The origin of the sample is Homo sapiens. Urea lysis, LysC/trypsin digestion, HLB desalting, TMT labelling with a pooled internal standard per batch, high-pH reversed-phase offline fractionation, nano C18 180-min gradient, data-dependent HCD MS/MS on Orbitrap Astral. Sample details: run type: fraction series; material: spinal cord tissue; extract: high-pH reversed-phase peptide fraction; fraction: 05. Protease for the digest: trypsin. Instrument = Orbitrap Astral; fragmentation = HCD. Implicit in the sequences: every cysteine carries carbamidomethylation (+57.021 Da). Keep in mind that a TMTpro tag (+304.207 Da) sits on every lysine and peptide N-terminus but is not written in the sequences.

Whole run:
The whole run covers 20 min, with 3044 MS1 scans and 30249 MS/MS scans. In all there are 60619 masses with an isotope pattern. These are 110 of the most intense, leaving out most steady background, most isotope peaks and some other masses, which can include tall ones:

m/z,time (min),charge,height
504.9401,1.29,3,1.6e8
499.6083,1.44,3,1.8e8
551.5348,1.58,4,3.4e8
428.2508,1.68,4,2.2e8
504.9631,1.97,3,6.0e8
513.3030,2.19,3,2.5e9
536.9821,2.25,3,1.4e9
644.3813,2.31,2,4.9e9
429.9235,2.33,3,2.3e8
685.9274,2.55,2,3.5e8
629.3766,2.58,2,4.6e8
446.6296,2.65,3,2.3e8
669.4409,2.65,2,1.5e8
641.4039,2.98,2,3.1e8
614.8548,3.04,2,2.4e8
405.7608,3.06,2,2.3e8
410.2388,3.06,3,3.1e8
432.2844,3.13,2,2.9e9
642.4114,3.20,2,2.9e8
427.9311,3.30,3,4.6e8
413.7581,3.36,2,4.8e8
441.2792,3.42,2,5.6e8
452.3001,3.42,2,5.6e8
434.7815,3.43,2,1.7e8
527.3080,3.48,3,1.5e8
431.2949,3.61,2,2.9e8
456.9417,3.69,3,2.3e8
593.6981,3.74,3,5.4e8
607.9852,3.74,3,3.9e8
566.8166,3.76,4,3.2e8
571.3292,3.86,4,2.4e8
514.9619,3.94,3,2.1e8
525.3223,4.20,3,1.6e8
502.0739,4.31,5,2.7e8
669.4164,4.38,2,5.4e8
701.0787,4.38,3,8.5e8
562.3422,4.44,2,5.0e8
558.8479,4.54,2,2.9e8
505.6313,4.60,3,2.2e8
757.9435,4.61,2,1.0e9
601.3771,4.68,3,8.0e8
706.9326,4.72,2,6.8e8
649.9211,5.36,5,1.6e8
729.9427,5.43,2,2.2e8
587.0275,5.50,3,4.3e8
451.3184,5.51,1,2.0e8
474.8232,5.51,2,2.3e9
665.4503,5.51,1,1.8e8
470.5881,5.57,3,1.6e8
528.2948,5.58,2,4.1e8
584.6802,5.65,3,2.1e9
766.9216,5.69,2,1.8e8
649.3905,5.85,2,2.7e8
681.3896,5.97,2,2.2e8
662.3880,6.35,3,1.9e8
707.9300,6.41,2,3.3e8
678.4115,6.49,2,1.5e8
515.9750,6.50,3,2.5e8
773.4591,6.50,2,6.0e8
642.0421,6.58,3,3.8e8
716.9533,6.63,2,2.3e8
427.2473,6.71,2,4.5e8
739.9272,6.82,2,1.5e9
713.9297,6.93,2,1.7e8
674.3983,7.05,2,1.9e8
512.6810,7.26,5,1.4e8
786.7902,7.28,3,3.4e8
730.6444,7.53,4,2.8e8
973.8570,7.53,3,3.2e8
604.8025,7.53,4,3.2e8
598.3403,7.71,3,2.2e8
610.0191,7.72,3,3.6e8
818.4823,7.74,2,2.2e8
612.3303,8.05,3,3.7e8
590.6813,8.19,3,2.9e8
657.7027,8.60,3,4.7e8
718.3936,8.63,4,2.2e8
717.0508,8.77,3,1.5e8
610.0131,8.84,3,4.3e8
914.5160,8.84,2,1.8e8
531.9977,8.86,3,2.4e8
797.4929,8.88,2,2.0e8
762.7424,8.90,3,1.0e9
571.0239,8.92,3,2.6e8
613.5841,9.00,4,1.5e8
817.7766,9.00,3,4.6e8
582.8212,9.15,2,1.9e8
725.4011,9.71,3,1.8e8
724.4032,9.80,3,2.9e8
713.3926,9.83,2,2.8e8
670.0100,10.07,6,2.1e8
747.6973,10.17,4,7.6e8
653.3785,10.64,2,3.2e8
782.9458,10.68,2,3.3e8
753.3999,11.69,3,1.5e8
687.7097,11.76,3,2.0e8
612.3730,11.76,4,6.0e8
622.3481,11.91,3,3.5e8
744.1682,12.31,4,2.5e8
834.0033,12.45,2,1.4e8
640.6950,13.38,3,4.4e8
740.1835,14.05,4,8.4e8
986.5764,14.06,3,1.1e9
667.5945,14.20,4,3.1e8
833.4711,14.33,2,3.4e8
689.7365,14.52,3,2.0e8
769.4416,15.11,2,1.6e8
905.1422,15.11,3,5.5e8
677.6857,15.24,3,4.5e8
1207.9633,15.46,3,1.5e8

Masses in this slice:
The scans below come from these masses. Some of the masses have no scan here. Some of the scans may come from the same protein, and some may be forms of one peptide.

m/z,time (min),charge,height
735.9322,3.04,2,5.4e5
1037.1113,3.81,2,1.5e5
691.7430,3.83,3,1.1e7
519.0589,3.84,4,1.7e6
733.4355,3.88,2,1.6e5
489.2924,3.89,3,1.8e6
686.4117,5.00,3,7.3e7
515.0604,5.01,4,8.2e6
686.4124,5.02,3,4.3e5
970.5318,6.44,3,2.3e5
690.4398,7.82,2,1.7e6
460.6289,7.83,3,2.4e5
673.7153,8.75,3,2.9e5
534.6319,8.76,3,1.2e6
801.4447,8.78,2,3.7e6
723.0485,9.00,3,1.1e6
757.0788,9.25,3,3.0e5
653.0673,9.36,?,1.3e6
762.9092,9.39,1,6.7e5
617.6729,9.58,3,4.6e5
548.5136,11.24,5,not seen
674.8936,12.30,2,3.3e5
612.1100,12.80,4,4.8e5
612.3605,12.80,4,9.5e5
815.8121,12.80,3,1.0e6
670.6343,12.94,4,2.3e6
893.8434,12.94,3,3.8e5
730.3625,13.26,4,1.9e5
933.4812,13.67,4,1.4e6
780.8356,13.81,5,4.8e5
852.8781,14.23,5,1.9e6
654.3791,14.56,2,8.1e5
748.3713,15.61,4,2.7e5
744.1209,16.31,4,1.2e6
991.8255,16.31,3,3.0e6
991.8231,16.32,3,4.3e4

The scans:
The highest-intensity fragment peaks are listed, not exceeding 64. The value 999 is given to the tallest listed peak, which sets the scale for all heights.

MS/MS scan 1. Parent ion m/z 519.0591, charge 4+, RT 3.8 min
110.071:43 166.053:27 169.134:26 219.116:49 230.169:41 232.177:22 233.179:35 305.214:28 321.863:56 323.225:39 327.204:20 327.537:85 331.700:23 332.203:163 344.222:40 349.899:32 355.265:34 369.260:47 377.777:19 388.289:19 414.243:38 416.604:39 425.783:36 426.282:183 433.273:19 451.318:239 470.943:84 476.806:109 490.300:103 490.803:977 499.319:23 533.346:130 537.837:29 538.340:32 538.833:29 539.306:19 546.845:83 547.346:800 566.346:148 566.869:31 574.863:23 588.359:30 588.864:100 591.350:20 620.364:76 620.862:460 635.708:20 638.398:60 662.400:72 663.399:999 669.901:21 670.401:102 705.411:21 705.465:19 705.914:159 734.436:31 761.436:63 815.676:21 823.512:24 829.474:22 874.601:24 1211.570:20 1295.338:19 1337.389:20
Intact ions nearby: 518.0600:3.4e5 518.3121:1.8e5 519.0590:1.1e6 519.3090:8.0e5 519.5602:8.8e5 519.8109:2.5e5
Interpreted peaks: y3 (663.40), b3^2 (490.80), b4^2 (547.35), b5^2 (620.86), y1 (451.32), b2^2 (426.28), y3^2 (332.20), b7^2 (705.91), y2 (566.35), b6^2 (670.40), b1^2 (369.26), b4-18^2 (538.34), y4 (734.44), b4-17^2 (538.83), tag ion (305.21)
Matches:
1. KNEIM[Oxidation]VAPDK: near certain, 99%

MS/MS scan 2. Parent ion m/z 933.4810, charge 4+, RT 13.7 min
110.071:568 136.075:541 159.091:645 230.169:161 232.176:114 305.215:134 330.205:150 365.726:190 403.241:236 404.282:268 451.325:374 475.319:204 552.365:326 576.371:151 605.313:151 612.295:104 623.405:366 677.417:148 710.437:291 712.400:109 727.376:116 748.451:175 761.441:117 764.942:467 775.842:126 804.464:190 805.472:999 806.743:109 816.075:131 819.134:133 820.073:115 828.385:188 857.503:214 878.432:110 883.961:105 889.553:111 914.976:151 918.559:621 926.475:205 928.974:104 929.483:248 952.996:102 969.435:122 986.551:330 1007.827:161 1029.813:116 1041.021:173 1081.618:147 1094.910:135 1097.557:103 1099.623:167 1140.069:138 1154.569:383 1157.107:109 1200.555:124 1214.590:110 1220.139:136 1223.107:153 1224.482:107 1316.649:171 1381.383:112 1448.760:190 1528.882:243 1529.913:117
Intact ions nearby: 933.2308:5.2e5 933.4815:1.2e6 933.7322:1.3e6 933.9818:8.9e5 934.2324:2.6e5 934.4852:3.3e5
Interpreted peaks: b6 (805.47), imm. W (159.09), b7 (918.56), imm. H (110.07), imm. Y (136.08), b19^2 (1154.57), y1 (451.33), y3 (623.41), y6 (986.55), y2 (552.37), y4 (710.44), b1 (404.28), y5 (857.50), b2 (475.32), b5 (748.45), y20-17^2 (1316.65), y7 (1099.62), b20^2 (1223.11), b3 (576.37), b4 (677.42), b8 (1081.62), tag ion (305.22), b20-17^2 (1214.59), p-17^4 (928.97)
Matches:
1. VATTAGLYGSNLMEHTEIDHWLEFSATK via the M+1 peak: near certain, 98%

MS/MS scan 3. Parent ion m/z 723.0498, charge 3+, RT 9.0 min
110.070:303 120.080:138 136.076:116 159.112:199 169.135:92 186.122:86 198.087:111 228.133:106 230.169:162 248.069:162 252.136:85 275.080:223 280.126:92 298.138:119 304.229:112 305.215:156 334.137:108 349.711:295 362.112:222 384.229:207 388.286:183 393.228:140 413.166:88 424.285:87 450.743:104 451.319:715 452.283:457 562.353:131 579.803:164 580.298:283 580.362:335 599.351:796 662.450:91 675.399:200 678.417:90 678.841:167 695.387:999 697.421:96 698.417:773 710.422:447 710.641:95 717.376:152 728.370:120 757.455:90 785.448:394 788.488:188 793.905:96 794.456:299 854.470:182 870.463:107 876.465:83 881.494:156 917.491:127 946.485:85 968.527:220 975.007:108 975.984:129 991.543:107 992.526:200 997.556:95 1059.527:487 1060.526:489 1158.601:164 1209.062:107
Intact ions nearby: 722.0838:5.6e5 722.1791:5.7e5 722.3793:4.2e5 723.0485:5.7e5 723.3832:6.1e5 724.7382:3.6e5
Interpreted peaks: y3 (695.39), b2 (599.35), b3 (698.42), y1 (451.32), b6 13C (1060.53), b6 (1059.53), b1 (452.28), b4 (785.45), y2 (580.36), y4 (794.46), internal CN (275.08), internal SCN (362.11), y6-17 (992.53), b7 (1158.60), internal SC (248.07), y5 (881.49), tag ion (305.22), p-17^3 (717.38), imm. F (120.08), y2-18 (562.35), y6-18 (991.54), internal VQ (228.13), a4 (757.46), a1 (424.29)
Matches:
1. FFVSCNVQSVDEK: near certain, 99%

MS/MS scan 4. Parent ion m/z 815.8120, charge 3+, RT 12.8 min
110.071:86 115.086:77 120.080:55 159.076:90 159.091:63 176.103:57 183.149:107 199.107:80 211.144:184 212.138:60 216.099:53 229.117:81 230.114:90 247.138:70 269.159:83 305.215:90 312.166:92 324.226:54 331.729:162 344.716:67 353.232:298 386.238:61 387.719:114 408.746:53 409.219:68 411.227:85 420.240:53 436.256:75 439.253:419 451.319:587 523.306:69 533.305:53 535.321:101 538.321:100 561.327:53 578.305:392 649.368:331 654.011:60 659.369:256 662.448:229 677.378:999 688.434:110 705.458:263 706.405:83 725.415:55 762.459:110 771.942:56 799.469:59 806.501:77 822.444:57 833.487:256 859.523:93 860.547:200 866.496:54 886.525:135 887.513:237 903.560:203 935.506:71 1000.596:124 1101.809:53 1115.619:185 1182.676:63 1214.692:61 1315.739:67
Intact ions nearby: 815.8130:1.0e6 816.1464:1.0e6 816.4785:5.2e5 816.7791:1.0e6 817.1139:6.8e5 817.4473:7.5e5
Interpreted peaks: b4 (677.38), y1 (451.32), internal PLID (439.25), b3 (578.31), y3^2 (353.23), y3 (705.46), b4-18 (659.37), b6 (887.51), y5 (903.56), b8 (1115.62), internal PL (211.14), y5-17 (886.53), b7 (1000.60), y3-17 (688.43), internal PL-28 (183.15), internal PLIDV (538.32), a6 (859.52), internal AS (159.08), tag ion (305.22), internal ID (229.12), internal PT (199.11), y4 (806.50), b10 (1315.74), y3-17^2 (344.72), b9 (1214.69), internal PLI (324.23), internal TN (216.10), b1 (420.24)
Matches:
1. DASVPLIDVTNLPTPR[Deamidated]K: very likely, 90%

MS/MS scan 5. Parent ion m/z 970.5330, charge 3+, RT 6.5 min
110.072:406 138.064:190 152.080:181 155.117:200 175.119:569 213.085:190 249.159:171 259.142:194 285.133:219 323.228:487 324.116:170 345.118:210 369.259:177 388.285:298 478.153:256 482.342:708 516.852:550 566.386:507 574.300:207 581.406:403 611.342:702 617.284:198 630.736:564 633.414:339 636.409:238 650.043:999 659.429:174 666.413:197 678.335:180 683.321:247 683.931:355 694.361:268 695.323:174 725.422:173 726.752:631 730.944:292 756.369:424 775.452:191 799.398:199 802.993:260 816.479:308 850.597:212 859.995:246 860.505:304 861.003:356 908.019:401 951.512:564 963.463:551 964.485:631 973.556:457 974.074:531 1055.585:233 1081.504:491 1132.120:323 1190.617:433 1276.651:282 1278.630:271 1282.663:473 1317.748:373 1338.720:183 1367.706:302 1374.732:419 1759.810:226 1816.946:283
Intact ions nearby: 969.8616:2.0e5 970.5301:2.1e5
Interpreted peaks: b3^2 (482.34), y1 (175.12), b4-18^2 (516.85), b5-18^2 (566.39), b12^2 (973.56), imm. H (110.07), b11-18^2 (908.02), b9^2 (816.48), b10^2 (860.00), b2 (850.60), y7 (799.40), b1^2 (369.26)
Matches:
1. KLISVDTEHSNIYLQNGPDR via the M+2 peak: very likely, 85%

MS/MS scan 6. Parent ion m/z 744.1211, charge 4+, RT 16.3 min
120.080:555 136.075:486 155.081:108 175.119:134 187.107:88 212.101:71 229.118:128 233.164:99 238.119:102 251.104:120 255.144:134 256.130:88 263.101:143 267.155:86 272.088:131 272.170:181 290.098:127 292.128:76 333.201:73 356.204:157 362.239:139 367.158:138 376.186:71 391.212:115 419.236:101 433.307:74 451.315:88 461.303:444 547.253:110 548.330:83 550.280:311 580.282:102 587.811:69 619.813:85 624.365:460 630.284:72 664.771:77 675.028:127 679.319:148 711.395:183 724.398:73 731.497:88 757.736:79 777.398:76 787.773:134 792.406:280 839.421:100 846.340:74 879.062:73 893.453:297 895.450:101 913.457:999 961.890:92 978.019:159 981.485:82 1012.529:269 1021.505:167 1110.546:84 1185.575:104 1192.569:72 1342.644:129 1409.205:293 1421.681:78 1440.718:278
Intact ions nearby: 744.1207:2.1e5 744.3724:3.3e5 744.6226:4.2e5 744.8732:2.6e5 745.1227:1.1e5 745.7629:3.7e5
Interpreted peaks: b6 (913.46), imm. F (120.08), imm. Y (136.08), b3 (624.37), b2 (461.30), y4 (550.28), y7 (893.45), y6 (792.41), b7 (1012.53), b4 (711.40), y2 (272.17), y8 (1021.51), y5 (679.32), internal FD (263.10), b1 (362.24), y1 (175.12), y2-17 (255.14), internal SSD-18 (272.09), y11 (1342.64), internal DI (229.12), internal SSD (290.10), internal YS (251.10), internal PGTYQ (547.25), internal PG (155.08), internal PGT-18 (238.12), b6-18 (895.45), y3 (419.24), internal PGT (256.13), y16^2 (981.49), y12-18 (1421.68), internal YQ (292.13), a2 (433.31), internal FDI (376.19)
Matches:
1. GVYSSDVFDIFPGTYQTLEMFPR: near certain, 99%

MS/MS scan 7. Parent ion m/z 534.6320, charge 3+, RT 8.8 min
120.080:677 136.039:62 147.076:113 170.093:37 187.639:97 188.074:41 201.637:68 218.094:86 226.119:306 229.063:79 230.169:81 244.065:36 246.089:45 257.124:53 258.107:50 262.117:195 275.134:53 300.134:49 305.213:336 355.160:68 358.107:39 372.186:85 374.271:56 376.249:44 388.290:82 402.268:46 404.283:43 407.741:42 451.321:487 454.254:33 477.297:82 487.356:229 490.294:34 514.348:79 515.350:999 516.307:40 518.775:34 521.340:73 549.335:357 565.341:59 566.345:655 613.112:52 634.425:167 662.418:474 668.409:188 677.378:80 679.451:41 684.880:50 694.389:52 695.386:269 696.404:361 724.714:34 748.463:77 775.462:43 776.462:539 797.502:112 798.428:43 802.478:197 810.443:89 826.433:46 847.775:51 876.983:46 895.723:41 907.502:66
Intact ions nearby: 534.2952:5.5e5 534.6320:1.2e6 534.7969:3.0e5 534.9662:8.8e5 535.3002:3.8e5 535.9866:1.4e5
Interpreted peaks: b2 (515.35), imm. F (120.08), y2 (566.35), b4 (776.46), y1 (451.32), b3 (662.42), tag ion (305.21), y3 (695.39), a2 (487.36), internal FN (262.12), a3 (634.43), internal NM-28 (218.09), y3-18 (677.38), a4 (748.46), b5 (907.50), a1 (374.27), y4 (826.43), b1 (402.27), internal NM (246.09)
Matches:
1. PLFNMEDK: near certain, 99%

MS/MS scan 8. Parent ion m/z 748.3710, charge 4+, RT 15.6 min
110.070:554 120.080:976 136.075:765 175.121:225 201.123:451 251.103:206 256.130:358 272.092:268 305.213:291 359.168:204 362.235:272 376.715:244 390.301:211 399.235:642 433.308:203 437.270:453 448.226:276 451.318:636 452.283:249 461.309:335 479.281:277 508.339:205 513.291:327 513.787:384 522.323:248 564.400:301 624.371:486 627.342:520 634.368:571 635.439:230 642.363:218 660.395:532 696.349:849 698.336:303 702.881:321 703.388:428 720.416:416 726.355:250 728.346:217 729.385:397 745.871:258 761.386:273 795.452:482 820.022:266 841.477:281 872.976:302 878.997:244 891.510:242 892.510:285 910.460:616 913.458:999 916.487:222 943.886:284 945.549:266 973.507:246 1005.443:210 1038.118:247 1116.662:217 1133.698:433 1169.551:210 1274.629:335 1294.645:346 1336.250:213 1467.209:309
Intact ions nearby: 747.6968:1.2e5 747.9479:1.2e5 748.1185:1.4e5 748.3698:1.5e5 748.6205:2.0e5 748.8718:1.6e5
Interpreted peaks: b6 (913.46), imm. F (120.08), imm. Y (136.08), b3 (624.37), internal PGT (256.13), y11-64 (1294.65), b2 (461.31), b9 (1274.63), b1 (362.24), y1 (175.12), y12^2 (728.35), a2 (433.31)
Matches:
1. GVYSSDVFDIFPGTYQTLEM[Oxidation]FPR via the M+1 peak: toss-up, 40%
2. GVYSSDVFDIFP[Oxidation]GTYQTLEMFPR via the M+1 peak: long shot, 15%

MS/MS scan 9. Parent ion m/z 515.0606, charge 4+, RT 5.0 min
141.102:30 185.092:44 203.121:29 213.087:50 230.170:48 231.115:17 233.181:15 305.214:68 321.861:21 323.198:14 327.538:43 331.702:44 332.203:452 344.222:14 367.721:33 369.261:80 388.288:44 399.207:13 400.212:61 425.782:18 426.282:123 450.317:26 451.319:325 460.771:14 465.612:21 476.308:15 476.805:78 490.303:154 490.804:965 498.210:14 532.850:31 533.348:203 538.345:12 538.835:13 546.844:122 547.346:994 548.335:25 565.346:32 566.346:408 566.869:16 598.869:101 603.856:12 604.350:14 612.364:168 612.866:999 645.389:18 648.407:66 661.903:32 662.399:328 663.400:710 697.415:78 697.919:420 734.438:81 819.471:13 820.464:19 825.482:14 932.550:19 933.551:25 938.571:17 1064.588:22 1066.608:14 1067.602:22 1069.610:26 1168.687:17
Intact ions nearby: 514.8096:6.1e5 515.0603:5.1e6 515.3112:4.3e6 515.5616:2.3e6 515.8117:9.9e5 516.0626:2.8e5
Against scan 1, the neutral mass is about 15.99 Da lighter. The peaks in common include that scan's b2^2, b3^2, b4^2, y1, y2, y3, y3^2 and y4. Shifted by that mass, divided by the ion's charge: that scan's b5^2 to 612.87, b6^2 to 662.40, b7^2 to 697.92.
Interpreted peaks: b5^2 (612.87), b4^2 (547.35), b3^2 (490.80), y3 (663.40), y3^2 (332.20), b7^2 (697.92), y2 (566.35), b6^2 (662.40), y1 (451.32), b2^2 (426.28), y4 (734.44), b1^2 (369.26), tag ion (305.21), internal PD (213.09), internal PD-28 (185.09), y4^2 (367.72), internal MV-28 (203.12), y2-18 (548.34), y3-18 (645.39), internal MV (231.12), b5-17^2 (604.35), y3-18^2 (323.20), b4-17^2 (538.84), internal MVAP (399.21), b5-18^2 (603.86), b4-18^2 (538.35)
Matches:
1. KNEIMVAPDK: near certain, 99%

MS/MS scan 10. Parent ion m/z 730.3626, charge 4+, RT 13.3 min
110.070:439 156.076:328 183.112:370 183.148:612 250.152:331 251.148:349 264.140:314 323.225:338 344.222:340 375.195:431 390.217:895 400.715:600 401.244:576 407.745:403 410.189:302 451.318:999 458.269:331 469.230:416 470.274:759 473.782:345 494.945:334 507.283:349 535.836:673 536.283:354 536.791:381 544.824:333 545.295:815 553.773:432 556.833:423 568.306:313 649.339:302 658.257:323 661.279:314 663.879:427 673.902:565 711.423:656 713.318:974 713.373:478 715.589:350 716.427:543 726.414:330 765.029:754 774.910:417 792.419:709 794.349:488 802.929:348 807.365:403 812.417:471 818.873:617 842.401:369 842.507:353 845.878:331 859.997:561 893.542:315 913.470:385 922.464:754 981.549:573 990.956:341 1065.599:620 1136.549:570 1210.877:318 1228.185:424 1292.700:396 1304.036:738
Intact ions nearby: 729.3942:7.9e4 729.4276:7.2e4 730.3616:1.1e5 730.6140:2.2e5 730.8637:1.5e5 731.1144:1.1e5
Interpreted peaks: y1 (451.32), y5^2 (470.27), b4 (812.42), y4 (842.51)
Matches:
1. YQTDCAPNNGYFMIPLYDK: toss-up, 60%

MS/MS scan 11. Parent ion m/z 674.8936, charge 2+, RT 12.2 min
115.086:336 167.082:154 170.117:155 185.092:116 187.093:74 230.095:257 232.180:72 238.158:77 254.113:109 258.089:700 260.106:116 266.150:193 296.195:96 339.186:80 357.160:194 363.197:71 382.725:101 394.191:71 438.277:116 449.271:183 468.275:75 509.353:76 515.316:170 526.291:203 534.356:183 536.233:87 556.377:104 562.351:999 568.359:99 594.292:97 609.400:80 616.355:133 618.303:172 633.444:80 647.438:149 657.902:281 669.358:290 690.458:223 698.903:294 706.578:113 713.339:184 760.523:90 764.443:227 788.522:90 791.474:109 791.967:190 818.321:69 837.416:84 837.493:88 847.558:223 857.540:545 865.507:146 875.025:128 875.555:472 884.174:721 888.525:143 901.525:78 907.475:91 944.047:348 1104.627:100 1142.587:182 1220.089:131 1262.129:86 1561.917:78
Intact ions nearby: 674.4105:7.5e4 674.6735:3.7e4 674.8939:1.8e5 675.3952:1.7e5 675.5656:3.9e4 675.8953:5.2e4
Interpreted peaks: b3 (562.35), b6-18 (857.54), b6 (875.56), a6 (847.56), internal PCV (357.16), a3 (534.36), b2 (449.27), a5 (760.52), b5 (788.52)
Matches:
1. GSIIISPCVV: toss-up, 50%

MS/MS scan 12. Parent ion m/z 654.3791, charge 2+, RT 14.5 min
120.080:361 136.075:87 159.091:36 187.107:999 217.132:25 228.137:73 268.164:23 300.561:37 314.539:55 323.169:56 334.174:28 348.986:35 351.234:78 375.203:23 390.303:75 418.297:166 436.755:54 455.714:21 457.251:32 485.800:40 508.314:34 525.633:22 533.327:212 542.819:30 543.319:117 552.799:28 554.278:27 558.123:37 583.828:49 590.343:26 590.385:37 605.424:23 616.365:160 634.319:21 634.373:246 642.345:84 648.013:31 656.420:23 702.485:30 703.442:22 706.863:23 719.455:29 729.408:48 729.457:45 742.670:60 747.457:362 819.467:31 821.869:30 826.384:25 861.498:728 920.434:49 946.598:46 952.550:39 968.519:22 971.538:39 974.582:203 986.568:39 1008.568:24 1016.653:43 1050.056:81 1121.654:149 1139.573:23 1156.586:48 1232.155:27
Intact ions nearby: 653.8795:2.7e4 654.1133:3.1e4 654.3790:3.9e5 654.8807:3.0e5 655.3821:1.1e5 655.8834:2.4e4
Interpreted peaks: y2 (187.11), b5 (861.50), b4 (747.46), imm. F (120.08), b3 (634.37), b2 (533.33), b6 (974.58), b1 (418.30), b3-18 (616.37), b7 (1121.65), a1 (390.30), y3 (334.17), internal NLF (375.20)
Matches:
1. IDTINLFPA: near certain, 99%

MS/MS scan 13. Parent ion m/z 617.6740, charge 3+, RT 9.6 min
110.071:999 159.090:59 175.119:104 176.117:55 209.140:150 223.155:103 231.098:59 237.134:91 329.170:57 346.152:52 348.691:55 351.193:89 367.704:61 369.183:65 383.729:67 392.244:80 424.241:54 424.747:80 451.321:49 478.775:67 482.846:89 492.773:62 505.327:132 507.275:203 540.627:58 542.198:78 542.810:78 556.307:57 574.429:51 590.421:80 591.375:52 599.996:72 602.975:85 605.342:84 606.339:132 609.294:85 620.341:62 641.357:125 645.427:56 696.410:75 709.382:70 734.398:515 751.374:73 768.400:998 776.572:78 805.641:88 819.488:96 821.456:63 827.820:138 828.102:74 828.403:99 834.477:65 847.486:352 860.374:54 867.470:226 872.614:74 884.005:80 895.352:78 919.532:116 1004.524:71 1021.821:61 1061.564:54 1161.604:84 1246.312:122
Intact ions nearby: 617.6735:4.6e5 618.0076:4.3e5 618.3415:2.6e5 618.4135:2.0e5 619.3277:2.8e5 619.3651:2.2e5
Interpreted peaks: imm. H (110.07), y6 (768.40), b4 (734.40), b5 (847.49), y7 (867.47), b2 (507.28), internal HV-28 (209.14), b3 (606.34), b9^2 (641.36), y1 (175.12), a5 (819.49), internal HV (237.13), b1 (392.24), y6-17 (751.37), y8 (1004.52), b6^2 (492.77)
Matches:
1. SDVQIHVPTFTFR: near certain, 99%

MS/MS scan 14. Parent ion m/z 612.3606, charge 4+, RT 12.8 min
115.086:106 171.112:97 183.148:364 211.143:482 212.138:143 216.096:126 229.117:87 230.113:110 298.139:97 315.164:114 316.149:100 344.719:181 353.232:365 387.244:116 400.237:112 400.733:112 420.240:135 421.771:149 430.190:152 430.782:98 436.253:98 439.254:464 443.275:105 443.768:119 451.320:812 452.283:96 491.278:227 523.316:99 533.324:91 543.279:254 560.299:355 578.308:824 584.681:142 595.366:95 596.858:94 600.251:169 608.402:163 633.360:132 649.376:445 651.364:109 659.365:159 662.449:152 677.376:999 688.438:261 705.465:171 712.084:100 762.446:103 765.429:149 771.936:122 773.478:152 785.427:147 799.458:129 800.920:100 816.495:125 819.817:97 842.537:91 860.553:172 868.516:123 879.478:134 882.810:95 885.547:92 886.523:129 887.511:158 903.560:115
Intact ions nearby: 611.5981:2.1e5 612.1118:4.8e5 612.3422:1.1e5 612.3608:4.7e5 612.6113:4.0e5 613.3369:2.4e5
Interpreted peaks: b4 (677.38), b3 (578.31), y1 (451.32), internal PLID (439.25), b3-18 (560.30), b2 (491.28), b4-18 (659.37), b6 (887.51), b1 (420.24), y5-17^2 (443.28), internal DVT (316.15), internal DVT-18 (298.14), y5-17 (885.55)
Matches:
1. DASVPLIDVTN[Deamidated]LPTPRK via the M+1 peak: toss-up, 60%

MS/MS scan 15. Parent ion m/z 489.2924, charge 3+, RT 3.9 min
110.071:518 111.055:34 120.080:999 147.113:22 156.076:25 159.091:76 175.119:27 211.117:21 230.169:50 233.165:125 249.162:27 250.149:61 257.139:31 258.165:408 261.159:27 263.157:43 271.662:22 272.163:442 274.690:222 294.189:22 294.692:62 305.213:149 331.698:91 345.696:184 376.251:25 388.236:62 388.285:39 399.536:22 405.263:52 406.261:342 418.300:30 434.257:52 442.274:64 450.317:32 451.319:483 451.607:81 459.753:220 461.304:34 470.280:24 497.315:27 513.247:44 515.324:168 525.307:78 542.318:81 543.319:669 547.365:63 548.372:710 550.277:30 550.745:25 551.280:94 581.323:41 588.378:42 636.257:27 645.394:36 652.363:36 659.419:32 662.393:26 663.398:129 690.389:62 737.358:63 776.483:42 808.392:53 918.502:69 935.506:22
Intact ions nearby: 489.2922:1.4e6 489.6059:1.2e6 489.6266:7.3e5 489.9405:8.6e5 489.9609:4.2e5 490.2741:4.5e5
Interpreted peaks: imm. F (120.08), y2 (548.37), b2 (543.32), imm. H (110.07), y1 (451.32), b2^2 (272.16), b1 (406.26), y2^2 (274.69), b5^2 (459.75), b3^2 (345.70), a2 (515.32), tag ion (305.21), y3 (663.40), internal FL-28 (233.17), b2-18 (525.31), b5 (918.50), b3 (690.39), internal HFLD (513.25), b2-18^2 (263.16), y4 (776.48), internal FL (261.16), a3 (662.39)
Matches:
1. THFLDPK: near certain, 99%

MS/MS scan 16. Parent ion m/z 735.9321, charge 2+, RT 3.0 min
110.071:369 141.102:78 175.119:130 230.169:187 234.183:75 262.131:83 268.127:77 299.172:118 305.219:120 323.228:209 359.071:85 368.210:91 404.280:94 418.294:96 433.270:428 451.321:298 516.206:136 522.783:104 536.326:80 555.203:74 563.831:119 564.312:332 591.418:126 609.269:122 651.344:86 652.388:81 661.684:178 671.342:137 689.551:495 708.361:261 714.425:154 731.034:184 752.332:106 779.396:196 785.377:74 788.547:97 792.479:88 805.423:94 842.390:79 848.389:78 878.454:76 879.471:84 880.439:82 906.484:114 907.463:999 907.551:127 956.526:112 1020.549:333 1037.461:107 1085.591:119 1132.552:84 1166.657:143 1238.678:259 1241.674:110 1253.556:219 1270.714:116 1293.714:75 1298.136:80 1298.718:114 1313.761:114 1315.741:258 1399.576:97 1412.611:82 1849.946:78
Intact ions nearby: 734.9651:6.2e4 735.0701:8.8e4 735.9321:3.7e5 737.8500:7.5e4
Interpreted peaks: b6 (907.46), b1 (433.27), b7 (1020.55), b2 (564.31), y1 (451.32), b4 (708.36), b5 (779.40), y6 (907.55), b3 (651.34), a6 (879.47), a2 (536.33)
Matches:
1. QMSGAQIK: near certain, 99%

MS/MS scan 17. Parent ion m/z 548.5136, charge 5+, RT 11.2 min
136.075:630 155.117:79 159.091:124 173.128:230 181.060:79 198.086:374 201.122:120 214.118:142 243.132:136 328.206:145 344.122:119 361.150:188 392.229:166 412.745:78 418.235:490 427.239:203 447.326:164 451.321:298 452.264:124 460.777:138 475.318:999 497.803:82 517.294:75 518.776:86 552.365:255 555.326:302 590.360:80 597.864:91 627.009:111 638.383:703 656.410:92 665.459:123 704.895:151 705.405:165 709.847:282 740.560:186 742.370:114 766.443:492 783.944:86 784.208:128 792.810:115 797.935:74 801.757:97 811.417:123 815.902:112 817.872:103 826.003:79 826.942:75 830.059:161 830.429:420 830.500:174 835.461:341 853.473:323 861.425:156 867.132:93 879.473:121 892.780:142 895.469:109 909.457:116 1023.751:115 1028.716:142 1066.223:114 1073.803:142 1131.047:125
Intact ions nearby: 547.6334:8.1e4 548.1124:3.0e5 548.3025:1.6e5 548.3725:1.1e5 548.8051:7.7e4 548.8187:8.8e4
Interpreted peaks: b6-18^2 (638.38), imm. Y (136.08), b4^2 (555.33), y1 (451.32), y2 (552.37), b7^2 (704.90), imm. W (159.09), y3 (665.46), b9^2 (879.47), b8^2 (797.94)
Matches:
1. KEENLADWYSQVITK via the M+2 peak: near certain, 99%

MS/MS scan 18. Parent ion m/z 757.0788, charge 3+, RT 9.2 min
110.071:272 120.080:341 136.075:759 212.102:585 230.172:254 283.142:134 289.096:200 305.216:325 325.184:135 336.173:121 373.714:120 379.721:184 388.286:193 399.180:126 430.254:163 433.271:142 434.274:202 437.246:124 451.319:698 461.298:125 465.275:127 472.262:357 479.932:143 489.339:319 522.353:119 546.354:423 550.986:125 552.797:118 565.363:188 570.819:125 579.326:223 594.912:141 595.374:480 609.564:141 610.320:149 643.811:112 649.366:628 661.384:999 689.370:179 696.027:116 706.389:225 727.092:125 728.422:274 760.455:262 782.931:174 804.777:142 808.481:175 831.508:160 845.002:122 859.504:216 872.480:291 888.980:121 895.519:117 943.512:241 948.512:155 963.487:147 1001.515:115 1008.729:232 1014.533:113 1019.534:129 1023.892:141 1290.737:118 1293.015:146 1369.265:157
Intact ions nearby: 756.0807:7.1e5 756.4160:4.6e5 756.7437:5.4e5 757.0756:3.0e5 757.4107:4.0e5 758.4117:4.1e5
Interpreted peaks: b4 (661.38), imm. Y (136.08), y1 (451.32), b3 (546.35), tag ion (305.22), b6 (872.48), y3 (728.42), b7 (943.51), y2 (565.36), y5 (948.51), b2 (433.27), internal PNA (283.14)
Matches:
1. AGIDPNAITYGYYNK via the M+1 peak: very likely, 90%

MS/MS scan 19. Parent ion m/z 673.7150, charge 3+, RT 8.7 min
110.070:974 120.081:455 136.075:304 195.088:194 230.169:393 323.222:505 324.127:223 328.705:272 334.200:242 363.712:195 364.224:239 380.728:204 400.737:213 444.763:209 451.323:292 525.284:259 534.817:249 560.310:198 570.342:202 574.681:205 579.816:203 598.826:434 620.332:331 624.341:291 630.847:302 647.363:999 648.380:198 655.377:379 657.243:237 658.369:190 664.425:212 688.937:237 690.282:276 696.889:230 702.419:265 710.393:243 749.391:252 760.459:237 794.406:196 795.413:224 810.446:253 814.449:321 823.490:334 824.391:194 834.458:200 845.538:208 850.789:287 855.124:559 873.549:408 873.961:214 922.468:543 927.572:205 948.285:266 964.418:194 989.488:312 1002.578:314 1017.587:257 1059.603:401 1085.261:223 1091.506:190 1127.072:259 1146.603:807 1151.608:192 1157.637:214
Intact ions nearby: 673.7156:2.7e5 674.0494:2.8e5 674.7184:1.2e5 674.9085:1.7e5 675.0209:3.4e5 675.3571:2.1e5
Interpreted peaks: none made
Matches: no peptide assigned

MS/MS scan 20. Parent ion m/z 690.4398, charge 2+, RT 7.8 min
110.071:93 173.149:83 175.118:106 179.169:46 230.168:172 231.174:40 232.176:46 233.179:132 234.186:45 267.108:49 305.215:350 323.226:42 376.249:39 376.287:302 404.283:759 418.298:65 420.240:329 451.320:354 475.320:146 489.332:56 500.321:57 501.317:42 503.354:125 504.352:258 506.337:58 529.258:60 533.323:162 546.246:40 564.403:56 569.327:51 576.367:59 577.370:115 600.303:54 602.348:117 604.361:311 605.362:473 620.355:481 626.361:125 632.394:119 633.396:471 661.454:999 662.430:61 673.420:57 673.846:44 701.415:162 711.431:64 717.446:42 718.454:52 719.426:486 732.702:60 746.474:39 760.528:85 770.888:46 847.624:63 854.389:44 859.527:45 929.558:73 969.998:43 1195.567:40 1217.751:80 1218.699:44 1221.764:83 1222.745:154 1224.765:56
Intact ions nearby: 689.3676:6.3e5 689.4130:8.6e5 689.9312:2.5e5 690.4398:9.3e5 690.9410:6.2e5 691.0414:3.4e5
Interpreted peaks: y3 (661.45), b4 (719.43), b3 (620.36), y1 (451.32), tag ion (305.22), b1 (420.24), b2 (533.32), b4-18 (701.42), b3-18 (602.35), y4 (760.53), b6 (929.56), y2 (564.40)
Matches:
1. DLSVPLK: very likely, 85%
2. EVSVPLK: long shot, 15%

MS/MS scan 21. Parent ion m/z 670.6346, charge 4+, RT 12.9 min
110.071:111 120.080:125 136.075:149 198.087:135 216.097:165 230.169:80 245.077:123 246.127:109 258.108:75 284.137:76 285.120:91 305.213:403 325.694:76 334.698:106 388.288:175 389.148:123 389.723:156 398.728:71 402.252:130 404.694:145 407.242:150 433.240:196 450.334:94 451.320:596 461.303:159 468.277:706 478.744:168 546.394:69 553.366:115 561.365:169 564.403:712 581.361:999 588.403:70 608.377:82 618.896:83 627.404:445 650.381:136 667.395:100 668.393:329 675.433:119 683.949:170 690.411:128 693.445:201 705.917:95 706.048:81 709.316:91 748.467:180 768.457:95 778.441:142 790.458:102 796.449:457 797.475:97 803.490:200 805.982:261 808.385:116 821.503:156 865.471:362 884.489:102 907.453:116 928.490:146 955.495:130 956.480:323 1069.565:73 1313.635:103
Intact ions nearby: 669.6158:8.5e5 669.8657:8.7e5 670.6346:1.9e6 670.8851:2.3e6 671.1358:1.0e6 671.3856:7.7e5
Interpreted peaks: b2 (581.36), y2 (564.40), b1 (468.28), y1 (451.32), b4 (796.45), y5^2 (627.40), tag ion (305.21), b3 (668.39), b5 (956.48), y8^2 (805.98), y3 (693.45), y4-18 (803.49), y7^2 (748.47), y6^2 (683.95), internal KQ (561.37), internal SQ (216.10), y4 (821.50), imm. Y (136.08), a5 (928.49), b4-18 (778.44), b3-18 (650.38), internal SQ-18 (198.09), y4-18^2 (402.25), internal KQE (690.41), internal DE (245.08), internal CID (389.15), y3-18 (675.43), a2 (553.37), b8 (1313.64), internal DEIK (790.46), y8-17^2 (797.48), a4 (768.46), y5-17^2 (618.90), internal QE (258.11), b6 (1069.57), y2-18 (546.39)
Matches:
1. YISQCIDEIKQELK: near certain, 99%

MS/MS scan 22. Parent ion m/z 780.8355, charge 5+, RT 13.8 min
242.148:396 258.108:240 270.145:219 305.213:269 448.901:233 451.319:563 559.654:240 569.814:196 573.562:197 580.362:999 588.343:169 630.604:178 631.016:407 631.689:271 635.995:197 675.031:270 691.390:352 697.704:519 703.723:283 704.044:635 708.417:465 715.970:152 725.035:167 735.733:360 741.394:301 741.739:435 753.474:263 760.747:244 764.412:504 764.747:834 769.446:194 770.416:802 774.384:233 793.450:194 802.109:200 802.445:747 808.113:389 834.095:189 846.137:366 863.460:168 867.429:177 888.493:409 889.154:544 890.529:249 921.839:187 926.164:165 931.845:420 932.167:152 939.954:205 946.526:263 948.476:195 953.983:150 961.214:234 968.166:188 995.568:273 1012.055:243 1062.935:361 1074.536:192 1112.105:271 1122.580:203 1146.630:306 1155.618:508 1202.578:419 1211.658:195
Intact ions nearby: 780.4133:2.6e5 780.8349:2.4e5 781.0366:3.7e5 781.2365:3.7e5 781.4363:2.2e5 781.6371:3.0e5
Interpreted peaks: y2 (580.36), b16^3 (770.42), y1 (451.32), y3 (708.42), b19^3 (888.49), b12^3 (631.02), b17^3 (808.11), y3-17 (691.39), b15^3 (741.39), b14^3 (703.72), y6 (995.57), tag ion (305.21), y5-18 (890.53), b10^3 (559.65), b17^2 (1211.66)
Matches:
1. RLESNKPAGDVDMSLSLLQEISSLQEK: very likely, 90%

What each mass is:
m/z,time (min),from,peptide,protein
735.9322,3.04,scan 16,QMSGAQIK,PCBP1 (or a close relative)
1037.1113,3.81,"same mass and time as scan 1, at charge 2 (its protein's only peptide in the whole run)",KNEIM[Oxidation]VAPDK,DYNLRB1 (rests on one peptide)
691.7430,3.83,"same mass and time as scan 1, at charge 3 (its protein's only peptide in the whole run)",KNEIM[Oxidation]VAPDK,DYNLRB1 (rests on one peptide)
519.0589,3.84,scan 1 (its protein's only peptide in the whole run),KNEIM[Oxidation]VAPDK,DYNLRB1 (rests on one peptide)
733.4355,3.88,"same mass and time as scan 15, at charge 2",THFLDPK,THEM4
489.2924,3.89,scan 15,THFLDPK,THEM4
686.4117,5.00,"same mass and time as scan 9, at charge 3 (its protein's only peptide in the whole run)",KNEIMVAPDK,DYNLRB1 (rests on one peptide)
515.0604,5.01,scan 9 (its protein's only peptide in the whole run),KNEIMVAPDK,DYNLRB1 (rests on one peptide)
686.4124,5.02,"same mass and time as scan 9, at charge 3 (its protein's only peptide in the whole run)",KNEIMVAPDK,DYNLRB1 (rests on one peptide)
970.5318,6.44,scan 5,KLISVDTEHSNIYLQNGPDR via the M+2 peak,CP
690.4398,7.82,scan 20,DLSVPLK,AP3D1
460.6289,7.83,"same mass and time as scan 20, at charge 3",DLSVPLK,AP3D1
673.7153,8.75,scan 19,unknown,-
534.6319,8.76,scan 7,PLFNMEDK,BLMH
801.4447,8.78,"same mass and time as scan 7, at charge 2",PLFNMEDK,BLMH
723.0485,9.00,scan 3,FFVSCNVQSVDEK,THEM4
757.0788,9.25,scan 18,AGIDPNAITYGYYNK via the M+1 peak,-
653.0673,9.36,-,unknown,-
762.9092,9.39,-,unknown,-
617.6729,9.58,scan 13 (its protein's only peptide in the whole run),SDVQIHVPTFTFR,PRKRA (rests on one peptide)
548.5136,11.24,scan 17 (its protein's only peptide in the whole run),KEENLADWYSQVITK via the M+2 peak,EPRS1 (rests on one peptide)
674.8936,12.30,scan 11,GSIIISPCVV (uncertain),"DNAJA3, if the peptide is right"
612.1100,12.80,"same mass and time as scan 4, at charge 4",DASVPLIDVTNLPTPR[Deamidated]K,EXOC4
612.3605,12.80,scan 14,DASVPLIDVTN[Deamidated]LPTPRK via the M+1 peak (uncertain),"EXOC4, if the peptide is right"
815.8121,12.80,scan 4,DASVPLIDVTNLPTPR[Deamidated]K,EXOC4
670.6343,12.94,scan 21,YISQCIDEIKQELK,AP3D1
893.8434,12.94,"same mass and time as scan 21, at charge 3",YISQCIDEIKQELK,AP3D1
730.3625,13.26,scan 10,YQTDCAPNNGYFMIPLYDK (uncertain),"NOMO1 (or a close relative), if the peptide is right"
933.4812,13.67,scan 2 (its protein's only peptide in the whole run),VATTAGLYGSNLMEHTEIDHWLEFSATK via the M+1 peak,EPRS1 (rests on one peptide)
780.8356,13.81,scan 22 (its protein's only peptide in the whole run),RLESNKPAGDVDMSLSLLQEISSLQEK,CLIP1 (rests on one peptide)
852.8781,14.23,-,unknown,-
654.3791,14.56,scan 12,IDTINLFPA,CP
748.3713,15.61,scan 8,GVYSSDVFDIFPGTYQTLEM[Oxidation]FPR via the M+1 peak (only a guess),"CP, if the peptide is right"
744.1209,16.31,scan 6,GVYSSDVFDIFPGTYQTLEMFPR,CP
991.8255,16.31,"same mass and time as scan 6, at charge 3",GVYSSDVFDIFPGTYQTLEMFPR,CP
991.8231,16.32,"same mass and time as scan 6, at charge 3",GVYSSDVFDIFPGTYQTLEMFPR,CP

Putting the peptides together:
- Scans 2 and 17: 2 peptides of Bifunctional glutamate/proline--tRNA ligase (EPRS1, P07814). These scans cover residues 61-88 and 1020-1034 of its 1512 residues.
- Scans 3 and 15: 2 peptides of Acyl-coenzyme A thioesterase THEM4 (THEM4, Q5T1C6). These scans cover residues 92-98 and 208-220 of its 240 residues.
- Scans 5, 6 and 12: 3 peptides of Ceruloplasmin (CP, P00450). These scans cover residues 43-62, 311-319 and 1009-1031 of its 1065 residues. Scan 8 may belong here too.
- Scans 20 and 21: 2 peptides of AP-3 complex subunit delta-1 (AP3D1, O14617). These scans cover residues 35-48 and 708-714 of its 1153 residues.